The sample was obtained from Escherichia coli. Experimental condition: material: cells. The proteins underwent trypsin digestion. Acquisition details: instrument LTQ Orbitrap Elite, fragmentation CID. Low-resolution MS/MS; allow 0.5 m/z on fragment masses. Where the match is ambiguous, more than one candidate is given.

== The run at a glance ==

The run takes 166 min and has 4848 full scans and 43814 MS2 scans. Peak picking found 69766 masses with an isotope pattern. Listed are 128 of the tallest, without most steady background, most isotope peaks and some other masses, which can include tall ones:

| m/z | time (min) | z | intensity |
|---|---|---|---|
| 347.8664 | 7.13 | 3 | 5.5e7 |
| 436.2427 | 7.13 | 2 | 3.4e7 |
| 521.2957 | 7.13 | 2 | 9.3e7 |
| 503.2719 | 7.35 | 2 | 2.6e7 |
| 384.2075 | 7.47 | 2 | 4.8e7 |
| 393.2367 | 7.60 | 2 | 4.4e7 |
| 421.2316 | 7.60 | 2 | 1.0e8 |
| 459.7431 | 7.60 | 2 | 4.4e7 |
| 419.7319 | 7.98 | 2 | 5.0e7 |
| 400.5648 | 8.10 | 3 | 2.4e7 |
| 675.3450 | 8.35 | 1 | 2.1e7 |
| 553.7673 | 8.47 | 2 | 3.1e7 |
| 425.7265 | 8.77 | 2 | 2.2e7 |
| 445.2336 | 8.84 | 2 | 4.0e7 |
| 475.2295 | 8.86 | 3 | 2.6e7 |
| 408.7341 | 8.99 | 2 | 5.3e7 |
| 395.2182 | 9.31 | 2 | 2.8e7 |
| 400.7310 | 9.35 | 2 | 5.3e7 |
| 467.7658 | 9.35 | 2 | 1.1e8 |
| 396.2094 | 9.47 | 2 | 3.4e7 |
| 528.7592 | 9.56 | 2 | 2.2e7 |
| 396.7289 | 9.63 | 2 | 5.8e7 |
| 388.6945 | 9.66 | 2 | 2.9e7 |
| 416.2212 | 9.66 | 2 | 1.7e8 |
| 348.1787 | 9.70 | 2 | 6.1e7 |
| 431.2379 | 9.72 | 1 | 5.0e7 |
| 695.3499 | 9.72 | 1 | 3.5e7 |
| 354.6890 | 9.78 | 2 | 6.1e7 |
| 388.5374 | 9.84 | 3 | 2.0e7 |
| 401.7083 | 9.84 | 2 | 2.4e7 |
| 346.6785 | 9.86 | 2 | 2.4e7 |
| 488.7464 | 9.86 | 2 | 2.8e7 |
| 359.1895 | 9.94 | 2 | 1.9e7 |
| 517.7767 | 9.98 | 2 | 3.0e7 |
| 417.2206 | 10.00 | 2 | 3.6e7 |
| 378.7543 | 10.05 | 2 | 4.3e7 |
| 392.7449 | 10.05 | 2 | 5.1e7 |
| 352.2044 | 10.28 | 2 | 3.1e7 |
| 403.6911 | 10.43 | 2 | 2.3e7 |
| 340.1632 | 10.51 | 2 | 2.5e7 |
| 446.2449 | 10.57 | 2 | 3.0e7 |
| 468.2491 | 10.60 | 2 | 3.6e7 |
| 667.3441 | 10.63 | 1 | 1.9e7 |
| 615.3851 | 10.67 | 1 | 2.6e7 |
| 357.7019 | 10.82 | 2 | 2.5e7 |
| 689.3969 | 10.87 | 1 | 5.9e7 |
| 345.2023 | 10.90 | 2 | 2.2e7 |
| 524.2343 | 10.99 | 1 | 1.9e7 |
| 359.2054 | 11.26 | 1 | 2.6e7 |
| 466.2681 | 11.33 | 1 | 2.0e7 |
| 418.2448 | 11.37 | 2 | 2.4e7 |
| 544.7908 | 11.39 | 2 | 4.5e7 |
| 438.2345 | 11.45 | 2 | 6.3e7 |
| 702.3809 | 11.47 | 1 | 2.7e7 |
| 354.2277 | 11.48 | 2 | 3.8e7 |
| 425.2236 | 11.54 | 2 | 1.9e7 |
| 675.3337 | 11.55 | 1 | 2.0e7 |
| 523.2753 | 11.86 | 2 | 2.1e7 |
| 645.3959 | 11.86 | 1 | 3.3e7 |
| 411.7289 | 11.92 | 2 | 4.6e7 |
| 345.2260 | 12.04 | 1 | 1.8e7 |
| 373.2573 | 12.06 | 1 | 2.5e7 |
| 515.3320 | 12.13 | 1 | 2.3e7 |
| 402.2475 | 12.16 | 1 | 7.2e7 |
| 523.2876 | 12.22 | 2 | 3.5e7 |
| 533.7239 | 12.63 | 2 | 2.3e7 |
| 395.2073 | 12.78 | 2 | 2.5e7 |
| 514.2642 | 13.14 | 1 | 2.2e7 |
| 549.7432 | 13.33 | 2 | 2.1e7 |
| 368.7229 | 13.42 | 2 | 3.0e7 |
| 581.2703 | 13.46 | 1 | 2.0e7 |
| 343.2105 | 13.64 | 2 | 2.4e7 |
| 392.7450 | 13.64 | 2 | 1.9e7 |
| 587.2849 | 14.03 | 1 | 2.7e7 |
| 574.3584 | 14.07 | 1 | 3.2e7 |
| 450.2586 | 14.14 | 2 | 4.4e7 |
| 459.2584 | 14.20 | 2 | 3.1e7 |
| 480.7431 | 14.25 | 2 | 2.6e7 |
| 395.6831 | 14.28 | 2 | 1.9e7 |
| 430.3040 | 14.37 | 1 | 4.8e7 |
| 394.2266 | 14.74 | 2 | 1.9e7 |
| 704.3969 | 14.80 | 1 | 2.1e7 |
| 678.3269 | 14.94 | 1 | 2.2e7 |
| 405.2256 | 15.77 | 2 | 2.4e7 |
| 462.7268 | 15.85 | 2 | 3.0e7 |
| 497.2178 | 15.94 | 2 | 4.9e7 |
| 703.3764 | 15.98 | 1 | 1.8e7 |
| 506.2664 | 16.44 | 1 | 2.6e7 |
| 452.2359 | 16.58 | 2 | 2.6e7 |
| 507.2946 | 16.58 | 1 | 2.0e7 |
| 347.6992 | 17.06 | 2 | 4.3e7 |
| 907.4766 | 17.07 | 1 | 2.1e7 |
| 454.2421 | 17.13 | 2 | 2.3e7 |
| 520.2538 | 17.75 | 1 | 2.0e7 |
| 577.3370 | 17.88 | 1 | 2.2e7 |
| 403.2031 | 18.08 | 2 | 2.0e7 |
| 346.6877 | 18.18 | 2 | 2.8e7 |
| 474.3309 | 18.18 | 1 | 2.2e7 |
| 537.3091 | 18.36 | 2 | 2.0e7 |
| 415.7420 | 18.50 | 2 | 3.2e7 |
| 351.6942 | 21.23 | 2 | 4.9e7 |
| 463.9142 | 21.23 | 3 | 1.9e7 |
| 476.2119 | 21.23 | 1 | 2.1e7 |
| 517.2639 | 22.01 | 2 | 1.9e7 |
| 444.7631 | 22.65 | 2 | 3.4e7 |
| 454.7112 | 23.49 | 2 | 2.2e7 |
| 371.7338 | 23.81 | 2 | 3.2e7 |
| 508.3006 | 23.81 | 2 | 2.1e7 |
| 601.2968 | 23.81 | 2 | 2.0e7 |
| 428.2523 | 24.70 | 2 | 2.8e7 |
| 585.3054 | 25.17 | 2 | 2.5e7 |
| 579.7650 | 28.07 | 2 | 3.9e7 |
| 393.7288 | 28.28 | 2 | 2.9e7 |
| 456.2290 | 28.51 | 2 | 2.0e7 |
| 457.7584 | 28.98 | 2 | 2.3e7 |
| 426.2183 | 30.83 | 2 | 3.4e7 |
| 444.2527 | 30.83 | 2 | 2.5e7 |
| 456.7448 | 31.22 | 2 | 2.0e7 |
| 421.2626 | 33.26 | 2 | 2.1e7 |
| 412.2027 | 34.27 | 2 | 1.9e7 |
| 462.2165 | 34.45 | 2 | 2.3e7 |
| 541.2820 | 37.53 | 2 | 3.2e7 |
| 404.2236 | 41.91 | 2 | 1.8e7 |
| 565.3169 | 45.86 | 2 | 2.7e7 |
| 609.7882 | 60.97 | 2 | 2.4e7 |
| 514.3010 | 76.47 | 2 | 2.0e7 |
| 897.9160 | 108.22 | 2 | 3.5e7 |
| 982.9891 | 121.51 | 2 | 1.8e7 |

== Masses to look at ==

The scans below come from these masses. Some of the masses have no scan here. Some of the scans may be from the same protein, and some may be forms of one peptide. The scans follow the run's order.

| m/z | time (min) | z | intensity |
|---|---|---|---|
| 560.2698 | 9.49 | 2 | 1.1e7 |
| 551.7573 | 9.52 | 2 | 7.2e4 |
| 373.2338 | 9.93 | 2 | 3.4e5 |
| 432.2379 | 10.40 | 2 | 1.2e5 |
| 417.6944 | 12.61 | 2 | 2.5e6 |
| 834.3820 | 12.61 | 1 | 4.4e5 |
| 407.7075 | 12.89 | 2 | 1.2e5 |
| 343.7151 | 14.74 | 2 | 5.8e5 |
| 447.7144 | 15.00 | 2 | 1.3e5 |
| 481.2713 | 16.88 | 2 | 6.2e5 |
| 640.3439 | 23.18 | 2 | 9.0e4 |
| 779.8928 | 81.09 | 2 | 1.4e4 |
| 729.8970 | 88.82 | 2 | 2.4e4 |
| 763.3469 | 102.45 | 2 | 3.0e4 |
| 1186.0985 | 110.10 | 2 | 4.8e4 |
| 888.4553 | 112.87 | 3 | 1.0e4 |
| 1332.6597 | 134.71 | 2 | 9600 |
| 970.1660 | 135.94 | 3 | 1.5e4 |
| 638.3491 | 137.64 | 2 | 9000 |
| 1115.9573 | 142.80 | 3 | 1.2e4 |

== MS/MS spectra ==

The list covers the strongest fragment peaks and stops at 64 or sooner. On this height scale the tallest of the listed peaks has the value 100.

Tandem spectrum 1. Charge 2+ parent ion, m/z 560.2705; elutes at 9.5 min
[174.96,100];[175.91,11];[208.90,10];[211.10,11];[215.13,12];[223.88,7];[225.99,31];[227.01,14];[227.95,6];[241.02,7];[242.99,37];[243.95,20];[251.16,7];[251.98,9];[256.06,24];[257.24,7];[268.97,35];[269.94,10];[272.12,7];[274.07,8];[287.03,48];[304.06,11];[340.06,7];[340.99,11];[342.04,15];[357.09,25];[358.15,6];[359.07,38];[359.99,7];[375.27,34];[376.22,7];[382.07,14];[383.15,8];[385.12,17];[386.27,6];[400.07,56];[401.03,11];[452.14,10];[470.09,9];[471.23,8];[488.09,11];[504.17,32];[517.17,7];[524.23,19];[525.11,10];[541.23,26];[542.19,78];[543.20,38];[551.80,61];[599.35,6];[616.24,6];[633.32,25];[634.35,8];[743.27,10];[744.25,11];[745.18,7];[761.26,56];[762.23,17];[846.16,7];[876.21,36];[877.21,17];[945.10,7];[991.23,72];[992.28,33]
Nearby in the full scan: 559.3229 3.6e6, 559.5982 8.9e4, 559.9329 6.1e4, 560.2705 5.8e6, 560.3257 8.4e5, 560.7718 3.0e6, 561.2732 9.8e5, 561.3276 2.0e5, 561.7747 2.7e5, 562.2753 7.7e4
Peaks accounted for:
174.96  y(1) +R
274.07  y(2) +V
375.27  y(3) +T
504.17  y(4) +E
633.32  y(5) +E
761.26  y(6) +Q
876.21  y(7) +D
991.23  y(8) +D
359.07  b(3) +KDD
846.16  b(7)
256.06  y(2)-H2O
357.09  y(3)-H2O
743.27  y(6)-H2O
744.25  y(6)-NH3
225.99  b(2)-H2O
340.99  b(3)-H2O
342.04  b(3)-NH3
470.09  b(4)-NH3
359.99  b(3) M+1
376.22  y(3) M+1
634.35  y(5) M+1
762.23  y(6) M+1
877.21  y(7) M+1
992.28  y(8) M+1
Suggested sequence: KDDQEETVR
Assignment confidence: 99%

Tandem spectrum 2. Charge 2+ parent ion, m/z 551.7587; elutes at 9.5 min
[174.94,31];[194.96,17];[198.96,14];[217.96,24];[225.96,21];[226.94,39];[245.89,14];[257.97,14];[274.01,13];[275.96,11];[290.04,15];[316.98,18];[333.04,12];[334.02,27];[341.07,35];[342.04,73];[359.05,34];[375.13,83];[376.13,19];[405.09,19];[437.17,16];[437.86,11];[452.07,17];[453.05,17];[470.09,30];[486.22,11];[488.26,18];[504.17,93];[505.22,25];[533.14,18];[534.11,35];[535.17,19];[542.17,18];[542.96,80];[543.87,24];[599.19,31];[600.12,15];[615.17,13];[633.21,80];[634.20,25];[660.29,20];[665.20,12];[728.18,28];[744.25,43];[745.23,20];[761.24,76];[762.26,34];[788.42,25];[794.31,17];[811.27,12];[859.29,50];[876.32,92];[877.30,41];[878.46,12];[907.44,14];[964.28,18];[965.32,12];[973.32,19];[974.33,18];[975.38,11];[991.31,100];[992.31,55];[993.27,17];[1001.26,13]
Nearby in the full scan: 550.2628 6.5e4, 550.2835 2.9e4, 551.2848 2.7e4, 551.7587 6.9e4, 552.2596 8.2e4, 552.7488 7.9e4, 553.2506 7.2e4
Peaks accounted for: -
Suggested sequence: not identified

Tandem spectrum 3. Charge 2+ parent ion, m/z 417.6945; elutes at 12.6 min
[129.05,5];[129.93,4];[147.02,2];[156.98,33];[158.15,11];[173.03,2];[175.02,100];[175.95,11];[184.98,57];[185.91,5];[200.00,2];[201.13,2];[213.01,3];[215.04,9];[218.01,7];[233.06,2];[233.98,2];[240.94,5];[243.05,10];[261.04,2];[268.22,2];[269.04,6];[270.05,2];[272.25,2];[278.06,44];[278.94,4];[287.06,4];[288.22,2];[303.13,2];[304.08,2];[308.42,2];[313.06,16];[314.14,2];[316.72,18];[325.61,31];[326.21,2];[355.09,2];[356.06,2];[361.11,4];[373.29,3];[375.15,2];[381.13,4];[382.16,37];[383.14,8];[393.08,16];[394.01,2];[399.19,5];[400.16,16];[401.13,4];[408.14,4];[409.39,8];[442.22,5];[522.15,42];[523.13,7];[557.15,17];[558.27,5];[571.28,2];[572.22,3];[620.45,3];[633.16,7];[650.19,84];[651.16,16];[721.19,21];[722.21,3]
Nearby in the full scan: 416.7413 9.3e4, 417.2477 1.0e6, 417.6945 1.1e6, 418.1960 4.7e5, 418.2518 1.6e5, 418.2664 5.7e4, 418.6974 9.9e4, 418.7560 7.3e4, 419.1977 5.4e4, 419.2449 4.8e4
Peaks accounted for:
175.02  y(1) +R
278.06  y(2) +C
393.08  y(3) +D
522.15  y(4) +E
650.19  y(5) +Q
325.61  y(5)^2+
721.19  y(6) +A
361.11  y(6)^2+
184.98  b(2) +IA
313.06  b(3) +Q
442.22  b(4) +E
557.15  b(5) +D
375.15  y(3)-H2O
633.16  y(5)-NH3
316.72  y(5)-H2O^2+
156.98  a(2) or y(1)-H2O
394.01  y(3) M+1
523.13  y(4) M+1
558.27  b(5) M+1
651.16  y(5) M+1
722.21  y(6) M+1
Suggested sequence: IAQEDCR
Assignment confidence: 99%

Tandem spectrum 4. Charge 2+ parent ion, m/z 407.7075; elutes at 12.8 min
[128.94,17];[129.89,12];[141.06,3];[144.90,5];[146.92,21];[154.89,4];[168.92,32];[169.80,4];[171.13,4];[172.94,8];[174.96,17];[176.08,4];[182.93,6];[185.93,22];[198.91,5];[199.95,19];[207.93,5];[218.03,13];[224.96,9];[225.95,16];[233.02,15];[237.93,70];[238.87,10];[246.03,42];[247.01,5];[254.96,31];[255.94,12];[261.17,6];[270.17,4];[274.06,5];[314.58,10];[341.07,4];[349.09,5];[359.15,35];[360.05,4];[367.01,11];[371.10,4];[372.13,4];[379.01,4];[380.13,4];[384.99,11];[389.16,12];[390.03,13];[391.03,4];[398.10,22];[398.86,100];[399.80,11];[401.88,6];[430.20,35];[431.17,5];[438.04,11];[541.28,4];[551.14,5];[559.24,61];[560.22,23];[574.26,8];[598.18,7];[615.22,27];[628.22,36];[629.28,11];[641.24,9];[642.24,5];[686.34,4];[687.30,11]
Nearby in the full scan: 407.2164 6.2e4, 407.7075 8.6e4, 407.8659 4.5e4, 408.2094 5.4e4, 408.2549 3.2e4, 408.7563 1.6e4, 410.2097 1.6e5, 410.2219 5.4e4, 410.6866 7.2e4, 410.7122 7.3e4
Peaks accounted for:
174.96  y(1) +R
246.03  y(2) +A
359.15  y(3) +I
430.20  y(4) +A
559.24  y(5) +E
168.92  b(2) +GQ[Ammonia-loss]
255.94  b(3) +S
384.99  b(4) +E
341.07  y(3)-H2O
237.93  b(3)-H2O
367.01  b(4)-H2O
438.04  b(5)-H2O
551.14  b(6)-H2O
398.86  prec-H2O^2+
360.05  y(3) M+1
431.17  y(4) M+1
560.22  y(5) M+1
Suggested sequence: GQ[Ammonia-loss]SEAIAR
Assignment confidence: 70%

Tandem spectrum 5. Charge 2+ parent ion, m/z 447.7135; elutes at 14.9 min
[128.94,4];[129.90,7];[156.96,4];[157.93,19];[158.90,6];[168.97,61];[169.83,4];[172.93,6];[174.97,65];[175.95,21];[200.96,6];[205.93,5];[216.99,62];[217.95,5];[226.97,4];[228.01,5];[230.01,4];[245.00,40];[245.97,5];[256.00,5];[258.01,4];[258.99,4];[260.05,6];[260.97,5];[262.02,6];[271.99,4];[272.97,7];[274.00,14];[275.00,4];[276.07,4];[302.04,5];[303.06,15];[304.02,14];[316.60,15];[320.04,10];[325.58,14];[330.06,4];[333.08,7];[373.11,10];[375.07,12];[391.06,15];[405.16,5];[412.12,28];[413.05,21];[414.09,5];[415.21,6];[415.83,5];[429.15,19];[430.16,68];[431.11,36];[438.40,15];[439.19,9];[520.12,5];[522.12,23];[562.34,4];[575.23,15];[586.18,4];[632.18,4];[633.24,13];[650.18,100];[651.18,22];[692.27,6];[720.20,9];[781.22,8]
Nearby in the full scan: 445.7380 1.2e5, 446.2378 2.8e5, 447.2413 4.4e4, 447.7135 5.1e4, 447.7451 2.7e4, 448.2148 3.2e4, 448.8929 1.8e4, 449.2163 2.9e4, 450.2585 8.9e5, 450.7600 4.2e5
Peaks accounted for:
174.97  y(1) +R
304.02  y(2) +E
375.07  y(3) +A
522.12  y(4) +M[Oxidation]
650.18  y(5) +Q
325.58  y(5)^2+
781.22  y(6) +M
391.06  y(6)^2+
245.00  b(2) +LM
373.11  b(3) +Q
520.12  b(4) +M[Oxidation]
720.20  b(6) +AE
156.96  y(1)-H2O
157.93  y(1)-NH3
632.18  y(5)-H2O
633.24  y(5)-NH3
226.97  b(2)-H2O
216.99  a(2)
651.18  y(5) M+1
Suggested sequence: LMQM[Oxidation]AER
Assignment confidence: 99%

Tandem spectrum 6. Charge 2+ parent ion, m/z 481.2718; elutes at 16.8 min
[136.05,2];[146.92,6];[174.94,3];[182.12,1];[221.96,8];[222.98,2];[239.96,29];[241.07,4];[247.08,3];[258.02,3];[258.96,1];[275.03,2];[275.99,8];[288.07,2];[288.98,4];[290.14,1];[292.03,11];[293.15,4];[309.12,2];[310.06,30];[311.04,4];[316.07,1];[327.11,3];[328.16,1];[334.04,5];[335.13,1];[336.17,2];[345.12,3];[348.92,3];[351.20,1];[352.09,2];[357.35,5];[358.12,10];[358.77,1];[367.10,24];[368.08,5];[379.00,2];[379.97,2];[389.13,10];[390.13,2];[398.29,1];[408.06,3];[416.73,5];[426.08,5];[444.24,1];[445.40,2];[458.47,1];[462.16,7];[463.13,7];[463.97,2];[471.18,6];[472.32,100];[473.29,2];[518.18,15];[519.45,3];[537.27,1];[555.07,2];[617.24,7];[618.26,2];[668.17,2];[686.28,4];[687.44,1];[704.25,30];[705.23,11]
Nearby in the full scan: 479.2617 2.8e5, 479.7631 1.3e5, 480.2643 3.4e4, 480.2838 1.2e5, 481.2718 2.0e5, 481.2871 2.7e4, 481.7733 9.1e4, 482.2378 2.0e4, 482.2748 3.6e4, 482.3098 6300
Peaks accounted for:
174.94  y(1) +R
275.99  y(2) +T
389.13  y(3) +L
518.18  y(4) +E
617.24  y(5) +V
309.12  y(5)^2+
704.25  y(6) +S
345.12  b(3) +EKS
239.96  b(2)-H2O
327.11  b(3)-H2O
426.08  b(4)-H2O
472.32  prec-H2O^2+
390.13  y(3) M+1
618.26  y(5) M+1
705.23  y(6) M+1
Suggested sequence: EKSVELTR
Assignment confidence: 99%

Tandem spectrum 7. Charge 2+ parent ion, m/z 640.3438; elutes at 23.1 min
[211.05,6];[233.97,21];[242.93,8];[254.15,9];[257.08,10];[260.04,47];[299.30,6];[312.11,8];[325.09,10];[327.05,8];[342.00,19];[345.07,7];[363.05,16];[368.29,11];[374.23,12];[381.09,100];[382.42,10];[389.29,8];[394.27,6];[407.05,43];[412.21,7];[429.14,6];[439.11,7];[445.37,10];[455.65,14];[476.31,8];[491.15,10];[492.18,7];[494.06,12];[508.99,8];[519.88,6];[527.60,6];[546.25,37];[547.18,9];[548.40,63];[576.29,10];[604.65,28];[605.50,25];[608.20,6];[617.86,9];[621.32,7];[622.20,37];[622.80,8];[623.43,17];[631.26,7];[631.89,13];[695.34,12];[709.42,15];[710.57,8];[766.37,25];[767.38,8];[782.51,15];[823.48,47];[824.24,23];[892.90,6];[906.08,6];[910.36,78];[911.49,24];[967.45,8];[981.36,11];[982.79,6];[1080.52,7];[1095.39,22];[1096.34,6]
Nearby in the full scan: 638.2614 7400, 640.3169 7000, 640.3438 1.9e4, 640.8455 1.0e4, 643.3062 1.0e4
Peaks accounted for:
374.23  y(3) +ARK
445.37  y(4) +A
546.25  y(5) +T
709.42  y(6) +Y
766.37  y(7) +G
823.48  y(8) +G
412.21  y(8)^2+
910.36  y(9) +S
455.65  y(9)^2+
981.36  y(10) +A
491.15  y(10)^2+
519.88  y(11)^2+ +G
1095.39  y(12) +G
548.40  y(12)^2+
299.30  b(4)
439.11  b(6)-H2O
429.14  a(6)
631.26  prec-H2O^2+
547.18  y(5) M+1
710.57  y(6) M+1
767.38  y(7) M+1
911.49  y(9) M+1
1096.34  y(12) M+1
Suggested sequence: ALGGASGGYTAARK
Assignment confidence: 99%

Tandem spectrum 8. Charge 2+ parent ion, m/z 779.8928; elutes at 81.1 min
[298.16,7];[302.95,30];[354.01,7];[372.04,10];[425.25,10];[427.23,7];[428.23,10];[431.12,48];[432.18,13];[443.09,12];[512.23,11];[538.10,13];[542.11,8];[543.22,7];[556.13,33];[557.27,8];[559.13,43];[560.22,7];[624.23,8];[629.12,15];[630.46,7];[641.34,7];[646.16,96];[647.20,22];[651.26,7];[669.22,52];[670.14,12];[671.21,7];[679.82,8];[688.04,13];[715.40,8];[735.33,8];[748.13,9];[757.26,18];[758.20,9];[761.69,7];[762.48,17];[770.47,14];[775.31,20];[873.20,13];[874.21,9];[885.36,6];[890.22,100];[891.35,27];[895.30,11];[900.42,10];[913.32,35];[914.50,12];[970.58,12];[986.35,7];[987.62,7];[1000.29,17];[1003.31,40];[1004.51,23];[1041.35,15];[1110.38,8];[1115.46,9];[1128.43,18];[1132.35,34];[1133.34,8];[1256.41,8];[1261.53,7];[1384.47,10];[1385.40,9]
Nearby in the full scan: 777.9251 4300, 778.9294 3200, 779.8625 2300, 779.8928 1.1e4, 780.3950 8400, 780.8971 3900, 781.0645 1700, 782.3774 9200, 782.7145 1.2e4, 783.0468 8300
Peaks accounted for:
302.95  y(2) +QR
431.12  y(3) +Q
559.13  y(4) +Q
646.16  y(5) +S
775.31  y(6) +E
890.22  y(7) +D
1003.31  y(8) +L
1132.35  y(9) +E
1261.53  y(10) +E
298.16  b(3) +LAL
427.23  b(4) +E
556.13  b(5) +E
669.22  b(6) +L
913.32  b(8) +DE
1000.29  b(9) +S
1128.43  b(10) +Q
1256.41  b(11) +Q
1384.47  b(12) +Q
542.11  y(4)-NH3
629.12  y(5)-NH3
757.26  y(6)-H2O
873.20  y(7)-NH3
986.35  y(8)-NH3
538.10  b(5)-H2O
651.26  b(6)-H2O
895.30  b(8)-H2O
1110.38  b(10)-H2O
641.34  a(6)
885.36  a(8)
432.18  y(3) M+1
557.27  b(5) M+1
560.22  y(4) M+1
647.20  y(5) M+1
670.14  b(6) M+1
874.21  y(7)-NH3 M+1
891.35  y(7) M+1
914.50  b(8) M+1
1004.51  y(8) M+1
1133.34  y(9) M+1
1385.40  b(12) M+1
Suggested sequence: LALEELDESQQQR
Assignment confidence: 99%

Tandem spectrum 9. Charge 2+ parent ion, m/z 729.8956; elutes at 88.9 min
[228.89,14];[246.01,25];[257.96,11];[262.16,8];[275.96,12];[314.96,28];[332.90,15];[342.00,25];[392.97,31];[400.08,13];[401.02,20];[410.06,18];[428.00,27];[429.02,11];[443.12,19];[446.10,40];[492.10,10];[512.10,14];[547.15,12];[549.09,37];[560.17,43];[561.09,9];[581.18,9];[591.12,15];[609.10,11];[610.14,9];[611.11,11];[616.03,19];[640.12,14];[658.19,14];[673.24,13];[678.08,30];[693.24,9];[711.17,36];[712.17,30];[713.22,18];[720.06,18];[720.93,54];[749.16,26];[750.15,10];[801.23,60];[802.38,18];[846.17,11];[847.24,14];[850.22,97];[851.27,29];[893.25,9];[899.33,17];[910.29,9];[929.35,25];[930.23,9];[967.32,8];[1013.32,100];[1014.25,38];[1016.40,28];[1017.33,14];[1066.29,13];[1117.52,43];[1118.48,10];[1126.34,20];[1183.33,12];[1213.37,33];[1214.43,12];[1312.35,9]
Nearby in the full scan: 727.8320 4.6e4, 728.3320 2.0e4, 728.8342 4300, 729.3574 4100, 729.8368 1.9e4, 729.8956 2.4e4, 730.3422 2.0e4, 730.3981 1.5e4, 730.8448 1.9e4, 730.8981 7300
Peaks accounted for:
275.96  y(2) +EK
446.10  y(4) +GI
560.17  y(5) +N
673.24  y(6) +L
801.23  y(8) +AG
929.35  y(9) +Q
1016.40  y(10) +S
1117.52  y(11) +T
228.89  b(2) +DI
342.00  b(3) +I
443.12  b(4) +T
658.19  b(6) +SQ
899.33  b(9) +AGL
1013.32  b(10) +N
257.96  y(2)-H2O
512.10  b(5)-H2O
640.12  b(6)-H2O
711.17  b(7)-H2O
720.93  prec-H2O^2+
561.09  y(5) M+1
802.38  y(8) M+1
930.23  y(9) M+1
1014.25  b(10) M+1
1017.33  y(10) M+1
1118.48  y(11) M+1
Suggested sequence: DIITSQAGLNGIEK
Assignment confidence: 99%

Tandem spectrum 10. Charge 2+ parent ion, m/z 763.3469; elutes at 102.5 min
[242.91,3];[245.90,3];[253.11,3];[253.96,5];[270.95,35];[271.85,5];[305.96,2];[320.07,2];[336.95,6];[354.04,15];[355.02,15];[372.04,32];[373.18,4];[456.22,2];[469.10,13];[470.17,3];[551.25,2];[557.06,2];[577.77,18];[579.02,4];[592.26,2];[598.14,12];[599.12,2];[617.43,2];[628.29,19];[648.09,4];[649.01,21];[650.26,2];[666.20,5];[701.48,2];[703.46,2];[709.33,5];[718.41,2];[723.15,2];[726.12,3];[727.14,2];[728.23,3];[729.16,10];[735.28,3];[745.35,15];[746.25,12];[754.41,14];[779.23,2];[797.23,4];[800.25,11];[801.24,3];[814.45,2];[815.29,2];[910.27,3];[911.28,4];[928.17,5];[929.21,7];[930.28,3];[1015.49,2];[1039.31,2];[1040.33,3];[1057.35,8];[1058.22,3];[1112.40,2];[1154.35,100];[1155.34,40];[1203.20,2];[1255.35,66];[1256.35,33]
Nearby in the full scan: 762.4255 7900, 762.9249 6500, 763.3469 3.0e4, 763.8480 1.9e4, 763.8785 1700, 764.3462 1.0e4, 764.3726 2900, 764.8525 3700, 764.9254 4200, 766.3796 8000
Peaks accounted for:
305.96  y(2) +MR
598.14  y(4) +EY
729.16  y(5) +M
800.25  y(6) +A
929.21  y(7) +E
1154.35  y(9) +PQ
577.77  y(9)^2+
1255.35  y(10) +T
628.29  y(10)^2+
270.95  b(3) +NGV
372.04  b(4) +T
726.12  b(7) +PQE
797.23  b(8) +A
928.17  b(9) +M
253.11  b(3)-H2O
253.96  b(3)-NH3
354.04  b(4)-H2O
355.02  b(4)-NH3
709.33  b(7)-NH3
779.23  b(8)-H2O
910.27  b(9)-H2O
242.91  a(3)
469.10  y(3) or b(5)
754.41  prec-H2O^2+
373.18  b(4) M+1
599.12  y(4) M+1
801.24  y(6) M+1
930.28  y(7) M+1
1155.34  y(9) M+1
1256.35  y(10) M+1
Suggested sequence: NGVTPQEAMEYMR
Assignment confidence: 99%

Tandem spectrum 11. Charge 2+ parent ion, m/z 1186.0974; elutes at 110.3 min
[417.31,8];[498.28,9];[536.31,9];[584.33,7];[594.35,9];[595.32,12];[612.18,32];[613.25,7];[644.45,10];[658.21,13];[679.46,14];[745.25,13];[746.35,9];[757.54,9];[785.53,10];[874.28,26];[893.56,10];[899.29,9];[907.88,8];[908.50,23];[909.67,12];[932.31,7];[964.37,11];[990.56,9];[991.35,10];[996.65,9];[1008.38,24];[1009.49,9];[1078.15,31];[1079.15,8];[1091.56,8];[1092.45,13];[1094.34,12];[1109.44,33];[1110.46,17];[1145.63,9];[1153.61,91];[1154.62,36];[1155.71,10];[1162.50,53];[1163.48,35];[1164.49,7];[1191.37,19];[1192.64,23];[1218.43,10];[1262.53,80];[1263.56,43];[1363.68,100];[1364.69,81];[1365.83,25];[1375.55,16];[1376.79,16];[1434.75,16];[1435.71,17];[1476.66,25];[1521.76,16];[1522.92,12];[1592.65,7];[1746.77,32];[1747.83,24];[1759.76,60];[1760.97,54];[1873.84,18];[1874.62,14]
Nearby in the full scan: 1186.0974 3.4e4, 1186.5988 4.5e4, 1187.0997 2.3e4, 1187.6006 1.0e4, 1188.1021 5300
Peaks accounted for:
417.31  y(3) +IER
658.21  y(5) +LQ
757.54  y(6) +V
1153.61  y(10)
1363.68  y(12) +PL
1434.75  y(13) +A
1521.76  y(14) +S
1746.77  y(16) +PQ
874.28  y(16)^2+
1008.38  b(10)
1218.43  b(12) +PL
991.35  b(10)-NH3
1009.49  b(10) M+1
1154.62  y(10) M+1
1364.69  y(12) M+1
1435.71  y(13) M+1
1522.92  y(14) M+1
1747.83  y(16) M+1
Suggested sequence: MDASGYPQSAPLPANNVLQIER
Assignment confidence: 90%

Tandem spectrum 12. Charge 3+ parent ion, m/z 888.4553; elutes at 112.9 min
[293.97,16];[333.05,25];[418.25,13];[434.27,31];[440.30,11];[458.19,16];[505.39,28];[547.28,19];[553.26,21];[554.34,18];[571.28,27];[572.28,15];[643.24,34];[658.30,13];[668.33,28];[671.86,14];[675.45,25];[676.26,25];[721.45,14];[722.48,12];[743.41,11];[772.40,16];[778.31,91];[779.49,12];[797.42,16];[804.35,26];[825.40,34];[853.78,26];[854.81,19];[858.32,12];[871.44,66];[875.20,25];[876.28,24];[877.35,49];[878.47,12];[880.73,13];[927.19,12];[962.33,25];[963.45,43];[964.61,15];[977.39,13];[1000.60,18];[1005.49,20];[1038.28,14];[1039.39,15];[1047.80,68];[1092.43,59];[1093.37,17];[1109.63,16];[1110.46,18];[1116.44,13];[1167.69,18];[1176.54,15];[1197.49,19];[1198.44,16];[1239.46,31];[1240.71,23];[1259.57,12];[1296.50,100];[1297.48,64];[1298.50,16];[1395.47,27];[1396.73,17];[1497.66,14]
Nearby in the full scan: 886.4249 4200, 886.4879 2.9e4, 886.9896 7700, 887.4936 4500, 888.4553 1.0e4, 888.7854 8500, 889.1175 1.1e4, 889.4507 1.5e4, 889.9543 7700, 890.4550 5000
Peaks accounted for:
333.05  y(3) +GEK
434.27  y(4) +T
547.28  y(5) +L
675.45  y(6) +Q
804.35  y(7) +E
875.20  y(8) +A
962.33  y(9) +S
1109.63  y(10) +F
458.19  b(4)
571.28  b(5) +L
668.33  b(6) +P
1039.39  b(9) +GKW
1167.69  b(10) +Q
778.31  b(14)^2+
1259.57  b(23)^2+
658.30  y(6)-NH3
858.32  y(8)-NH3
553.26  b(5)-H2O
825.40  a(8)
Suggested sequence: TIQDLPGKWQAQTSFSAEQLTGEK
Assignment confidence: 99%

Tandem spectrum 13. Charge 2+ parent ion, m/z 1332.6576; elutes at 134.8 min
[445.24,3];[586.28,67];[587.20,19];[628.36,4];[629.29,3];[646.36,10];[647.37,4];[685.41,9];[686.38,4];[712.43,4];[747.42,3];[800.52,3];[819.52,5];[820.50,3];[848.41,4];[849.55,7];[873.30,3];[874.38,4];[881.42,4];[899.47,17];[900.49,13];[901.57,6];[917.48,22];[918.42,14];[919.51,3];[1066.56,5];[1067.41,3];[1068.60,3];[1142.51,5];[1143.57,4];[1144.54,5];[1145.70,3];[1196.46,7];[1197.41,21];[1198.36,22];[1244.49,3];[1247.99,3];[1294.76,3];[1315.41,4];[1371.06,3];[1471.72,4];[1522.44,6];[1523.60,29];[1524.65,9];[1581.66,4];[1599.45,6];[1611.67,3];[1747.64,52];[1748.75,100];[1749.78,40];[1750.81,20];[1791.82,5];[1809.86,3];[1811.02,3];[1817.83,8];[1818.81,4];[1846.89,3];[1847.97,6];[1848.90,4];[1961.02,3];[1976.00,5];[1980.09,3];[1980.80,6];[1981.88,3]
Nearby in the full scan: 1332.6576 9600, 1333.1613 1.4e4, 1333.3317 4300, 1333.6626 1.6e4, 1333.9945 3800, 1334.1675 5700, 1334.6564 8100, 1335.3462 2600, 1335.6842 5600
Peaks accounted for:
586.28  y(4)
685.41  y(5) +V
848.41  y(6) +Y
1066.56  y(8) +SM
1294.76  y(10) +VE
1747.64  y(14)
874.38  y(14)^2+
1846.89  y(15) +V
1197.41  y(20)^2+
917.48  b(9)
1142.51  b(11) +PQ
1980.09  b(18)
800.52  b(8)-H2O
899.47  b(9)-H2O
1581.66  b(15)-NH3
587.20  y(4) M+1
686.38  y(5) M+1
918.42  b(9) M+1
1067.41  y(8) M+1
1143.57  b(11) M+1
Suggested sequence: AVTPGTYQVPQPMVESMYVPQWR
Assignment confidence: 90%

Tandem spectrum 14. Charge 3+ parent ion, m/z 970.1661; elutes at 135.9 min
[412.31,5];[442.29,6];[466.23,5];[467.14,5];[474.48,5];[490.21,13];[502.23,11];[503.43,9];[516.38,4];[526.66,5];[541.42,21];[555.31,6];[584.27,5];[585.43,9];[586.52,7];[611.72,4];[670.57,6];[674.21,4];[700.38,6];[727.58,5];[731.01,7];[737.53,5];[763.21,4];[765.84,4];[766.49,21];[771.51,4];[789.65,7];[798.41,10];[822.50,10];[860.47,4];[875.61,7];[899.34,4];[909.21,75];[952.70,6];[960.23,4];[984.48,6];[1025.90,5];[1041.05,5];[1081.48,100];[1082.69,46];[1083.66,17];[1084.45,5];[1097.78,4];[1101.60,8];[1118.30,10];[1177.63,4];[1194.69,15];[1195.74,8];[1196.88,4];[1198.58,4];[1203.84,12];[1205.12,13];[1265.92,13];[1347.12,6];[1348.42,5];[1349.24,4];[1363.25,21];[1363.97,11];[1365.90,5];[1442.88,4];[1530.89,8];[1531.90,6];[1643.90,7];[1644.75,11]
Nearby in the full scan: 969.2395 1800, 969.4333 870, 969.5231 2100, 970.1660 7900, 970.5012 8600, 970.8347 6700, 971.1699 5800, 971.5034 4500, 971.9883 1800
Peaks accounted for:
412.31  y(3) +QHK
798.41  y(7)
984.48  y(9) +GE
1081.48  y(10) +P
1194.69  y(11) +L
1265.92  y(12) +A
1118.30  y(22)^2+
909.21  y(27)^3+
502.23  b(5)
674.21  b(7) +GD
860.47  b(9) +GE
1101.60  b(11) +IQ
737.53  b(15)^2+
1530.89  b(16) +G
765.84  b(16)^2+
1643.90  b(17) +L
822.50  b(17)^2+
1177.63  y(11)-NH3
1097.78  b(23)-H2O^2+
541.42  y(10)^2+ or b(6)-H2O
1195.74  y(11) M+1
1531.90  b(16) M+1
Suggested sequence: ALPGYGDGEIQATISGLALPGETVADQHK
Assignment confidence: 90%

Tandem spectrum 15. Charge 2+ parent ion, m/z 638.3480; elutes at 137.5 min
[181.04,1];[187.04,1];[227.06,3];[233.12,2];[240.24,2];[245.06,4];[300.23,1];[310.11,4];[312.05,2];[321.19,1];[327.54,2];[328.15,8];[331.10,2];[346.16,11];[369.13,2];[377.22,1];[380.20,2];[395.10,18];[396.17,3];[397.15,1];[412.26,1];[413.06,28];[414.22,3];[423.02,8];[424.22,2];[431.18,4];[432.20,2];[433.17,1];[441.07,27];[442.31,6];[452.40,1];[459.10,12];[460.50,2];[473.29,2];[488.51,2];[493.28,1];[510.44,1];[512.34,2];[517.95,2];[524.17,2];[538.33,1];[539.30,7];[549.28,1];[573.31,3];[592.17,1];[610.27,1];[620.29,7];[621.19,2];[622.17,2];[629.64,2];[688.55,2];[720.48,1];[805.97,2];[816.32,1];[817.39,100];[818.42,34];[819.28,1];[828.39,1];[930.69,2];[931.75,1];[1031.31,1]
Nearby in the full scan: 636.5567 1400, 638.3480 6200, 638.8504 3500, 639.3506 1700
Peaks accounted for:
460.50  y(4)
573.31  y(5) +L
817.39  y(7) +PF
245.06  b(2) +ED
346.16  b(3) +T
459.10  b(4) +I
227.06  b(2)-H2O
328.15  b(3)-H2O
441.07  b(4)-H2O
431.18  a(4)
818.42  y(7) M+1
Suggested sequence: EDTIPFLEALK
Assignment confidence: 99%

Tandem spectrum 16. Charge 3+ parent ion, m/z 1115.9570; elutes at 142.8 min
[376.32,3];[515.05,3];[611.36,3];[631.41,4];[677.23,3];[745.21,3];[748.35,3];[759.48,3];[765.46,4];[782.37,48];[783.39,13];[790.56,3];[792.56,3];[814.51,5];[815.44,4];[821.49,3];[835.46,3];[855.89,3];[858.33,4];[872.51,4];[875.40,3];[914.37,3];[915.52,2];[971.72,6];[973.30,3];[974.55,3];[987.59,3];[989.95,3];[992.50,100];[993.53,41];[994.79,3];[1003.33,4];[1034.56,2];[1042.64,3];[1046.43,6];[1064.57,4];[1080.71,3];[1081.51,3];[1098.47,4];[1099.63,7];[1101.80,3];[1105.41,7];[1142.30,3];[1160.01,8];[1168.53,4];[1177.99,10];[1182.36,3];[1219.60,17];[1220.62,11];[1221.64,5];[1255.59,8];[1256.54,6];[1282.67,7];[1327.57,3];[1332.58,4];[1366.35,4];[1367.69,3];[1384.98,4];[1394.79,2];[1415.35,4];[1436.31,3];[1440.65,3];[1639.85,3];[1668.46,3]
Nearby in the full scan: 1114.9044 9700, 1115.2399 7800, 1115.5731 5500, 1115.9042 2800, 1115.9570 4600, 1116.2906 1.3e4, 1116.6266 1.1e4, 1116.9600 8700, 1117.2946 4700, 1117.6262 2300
Peaks accounted for:
782.37  y(7)
992.50  y(9) +PI
1219.60  y(11) +NI
914.37  b(10)
1255.59  b(13) +NNI
1177.99  b(23)^2+
1282.67  b(25)^2+ +PI
1436.31  b(28)^2+ +PPL
783.39  y(7) M+1
915.52  b(10) M+1
993.53  y(9) M+1
1220.62  y(11) M+1
1256.54  b(13) M+1
Suggested sequence: ISSLSAGANINNIKPASFDLINIPIPPLAEQK
Assignment confidence: 90%

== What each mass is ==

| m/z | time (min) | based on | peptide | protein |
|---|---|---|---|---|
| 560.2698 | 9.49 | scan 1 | KDDQEETVR | adk |
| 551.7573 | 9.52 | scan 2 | unknown | - |
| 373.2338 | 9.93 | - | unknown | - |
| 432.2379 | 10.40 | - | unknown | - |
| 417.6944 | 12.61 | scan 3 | IAQEDCR | adk |
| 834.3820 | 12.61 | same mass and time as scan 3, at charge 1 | IAQEDCR | adk |
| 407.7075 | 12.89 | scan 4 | GQ[Ammonia-loss]SEAIAR (uncertain) | accA, if the peptide is right |
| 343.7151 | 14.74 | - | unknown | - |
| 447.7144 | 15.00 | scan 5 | LMQM[Oxidation]AER | accA |
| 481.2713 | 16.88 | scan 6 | EKSVELTR | accA |
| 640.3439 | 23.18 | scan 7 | ALGGASGGYTAARK | kbl |
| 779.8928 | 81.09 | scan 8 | LALEELDESQQQR | sbcD |
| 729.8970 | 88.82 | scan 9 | DIITSQAGLNGIEK | sbcD |
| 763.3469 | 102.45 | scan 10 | NGVTPQEAMEYMR | yrfG |
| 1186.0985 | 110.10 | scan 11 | MDASGYPQSAPLPANNVLQIER | yfhM |
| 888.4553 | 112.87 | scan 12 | TIQDLPGKWQAQTSFSAEQLTGEK | yfhM |
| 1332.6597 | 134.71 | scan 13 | AVTPGTYQVPQPMVESMYVPQWR | yfhM |
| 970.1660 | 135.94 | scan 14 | ALPGYGDGEIQATISGLALPGETVADQHK | yfhM |
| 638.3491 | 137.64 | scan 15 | EDTIPFLEALK | yrfG |
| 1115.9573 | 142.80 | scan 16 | ISSLSAGANINNIKPASFDLINIPIPPLAEQK | hsdS |

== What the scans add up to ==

- Scans 1 and 3: 2 peptides of Adenylate kinase (adk, P69442). These scans cover residues 72-78 and 157-165 of its 214 residues.
- Scans 5 and 6: 2 peptides of Acetyl-coenzyme A carboxylase carboxyl transferase subunit alpha (accA, P0ABD6). These scans cover residues 45-52 and 146-152 of its 319 residues. Scan 4 may belong here too.
- Scans 8 and 9: 2 peptides of Nuclease SbcCD subunit D (sbcD, P0AG77). These scans cover residues 136-149 and 370-382 of its 400 residues.
- Scans 10 and 15: 2 peptides of GMP/IMP nucleotidase YrfG (yrfG, P64636). These scans cover residues 43-55 and 96-106 of its 222 residues.
- Scans 11, 12, 13 and 14: 4 peptides of Alpha-2-macroglobulin (yfhM, P76578). These scans cover residues 1089-1117, 1437-1460, 1488-1509 and 1618-1640 of its 1653 residues.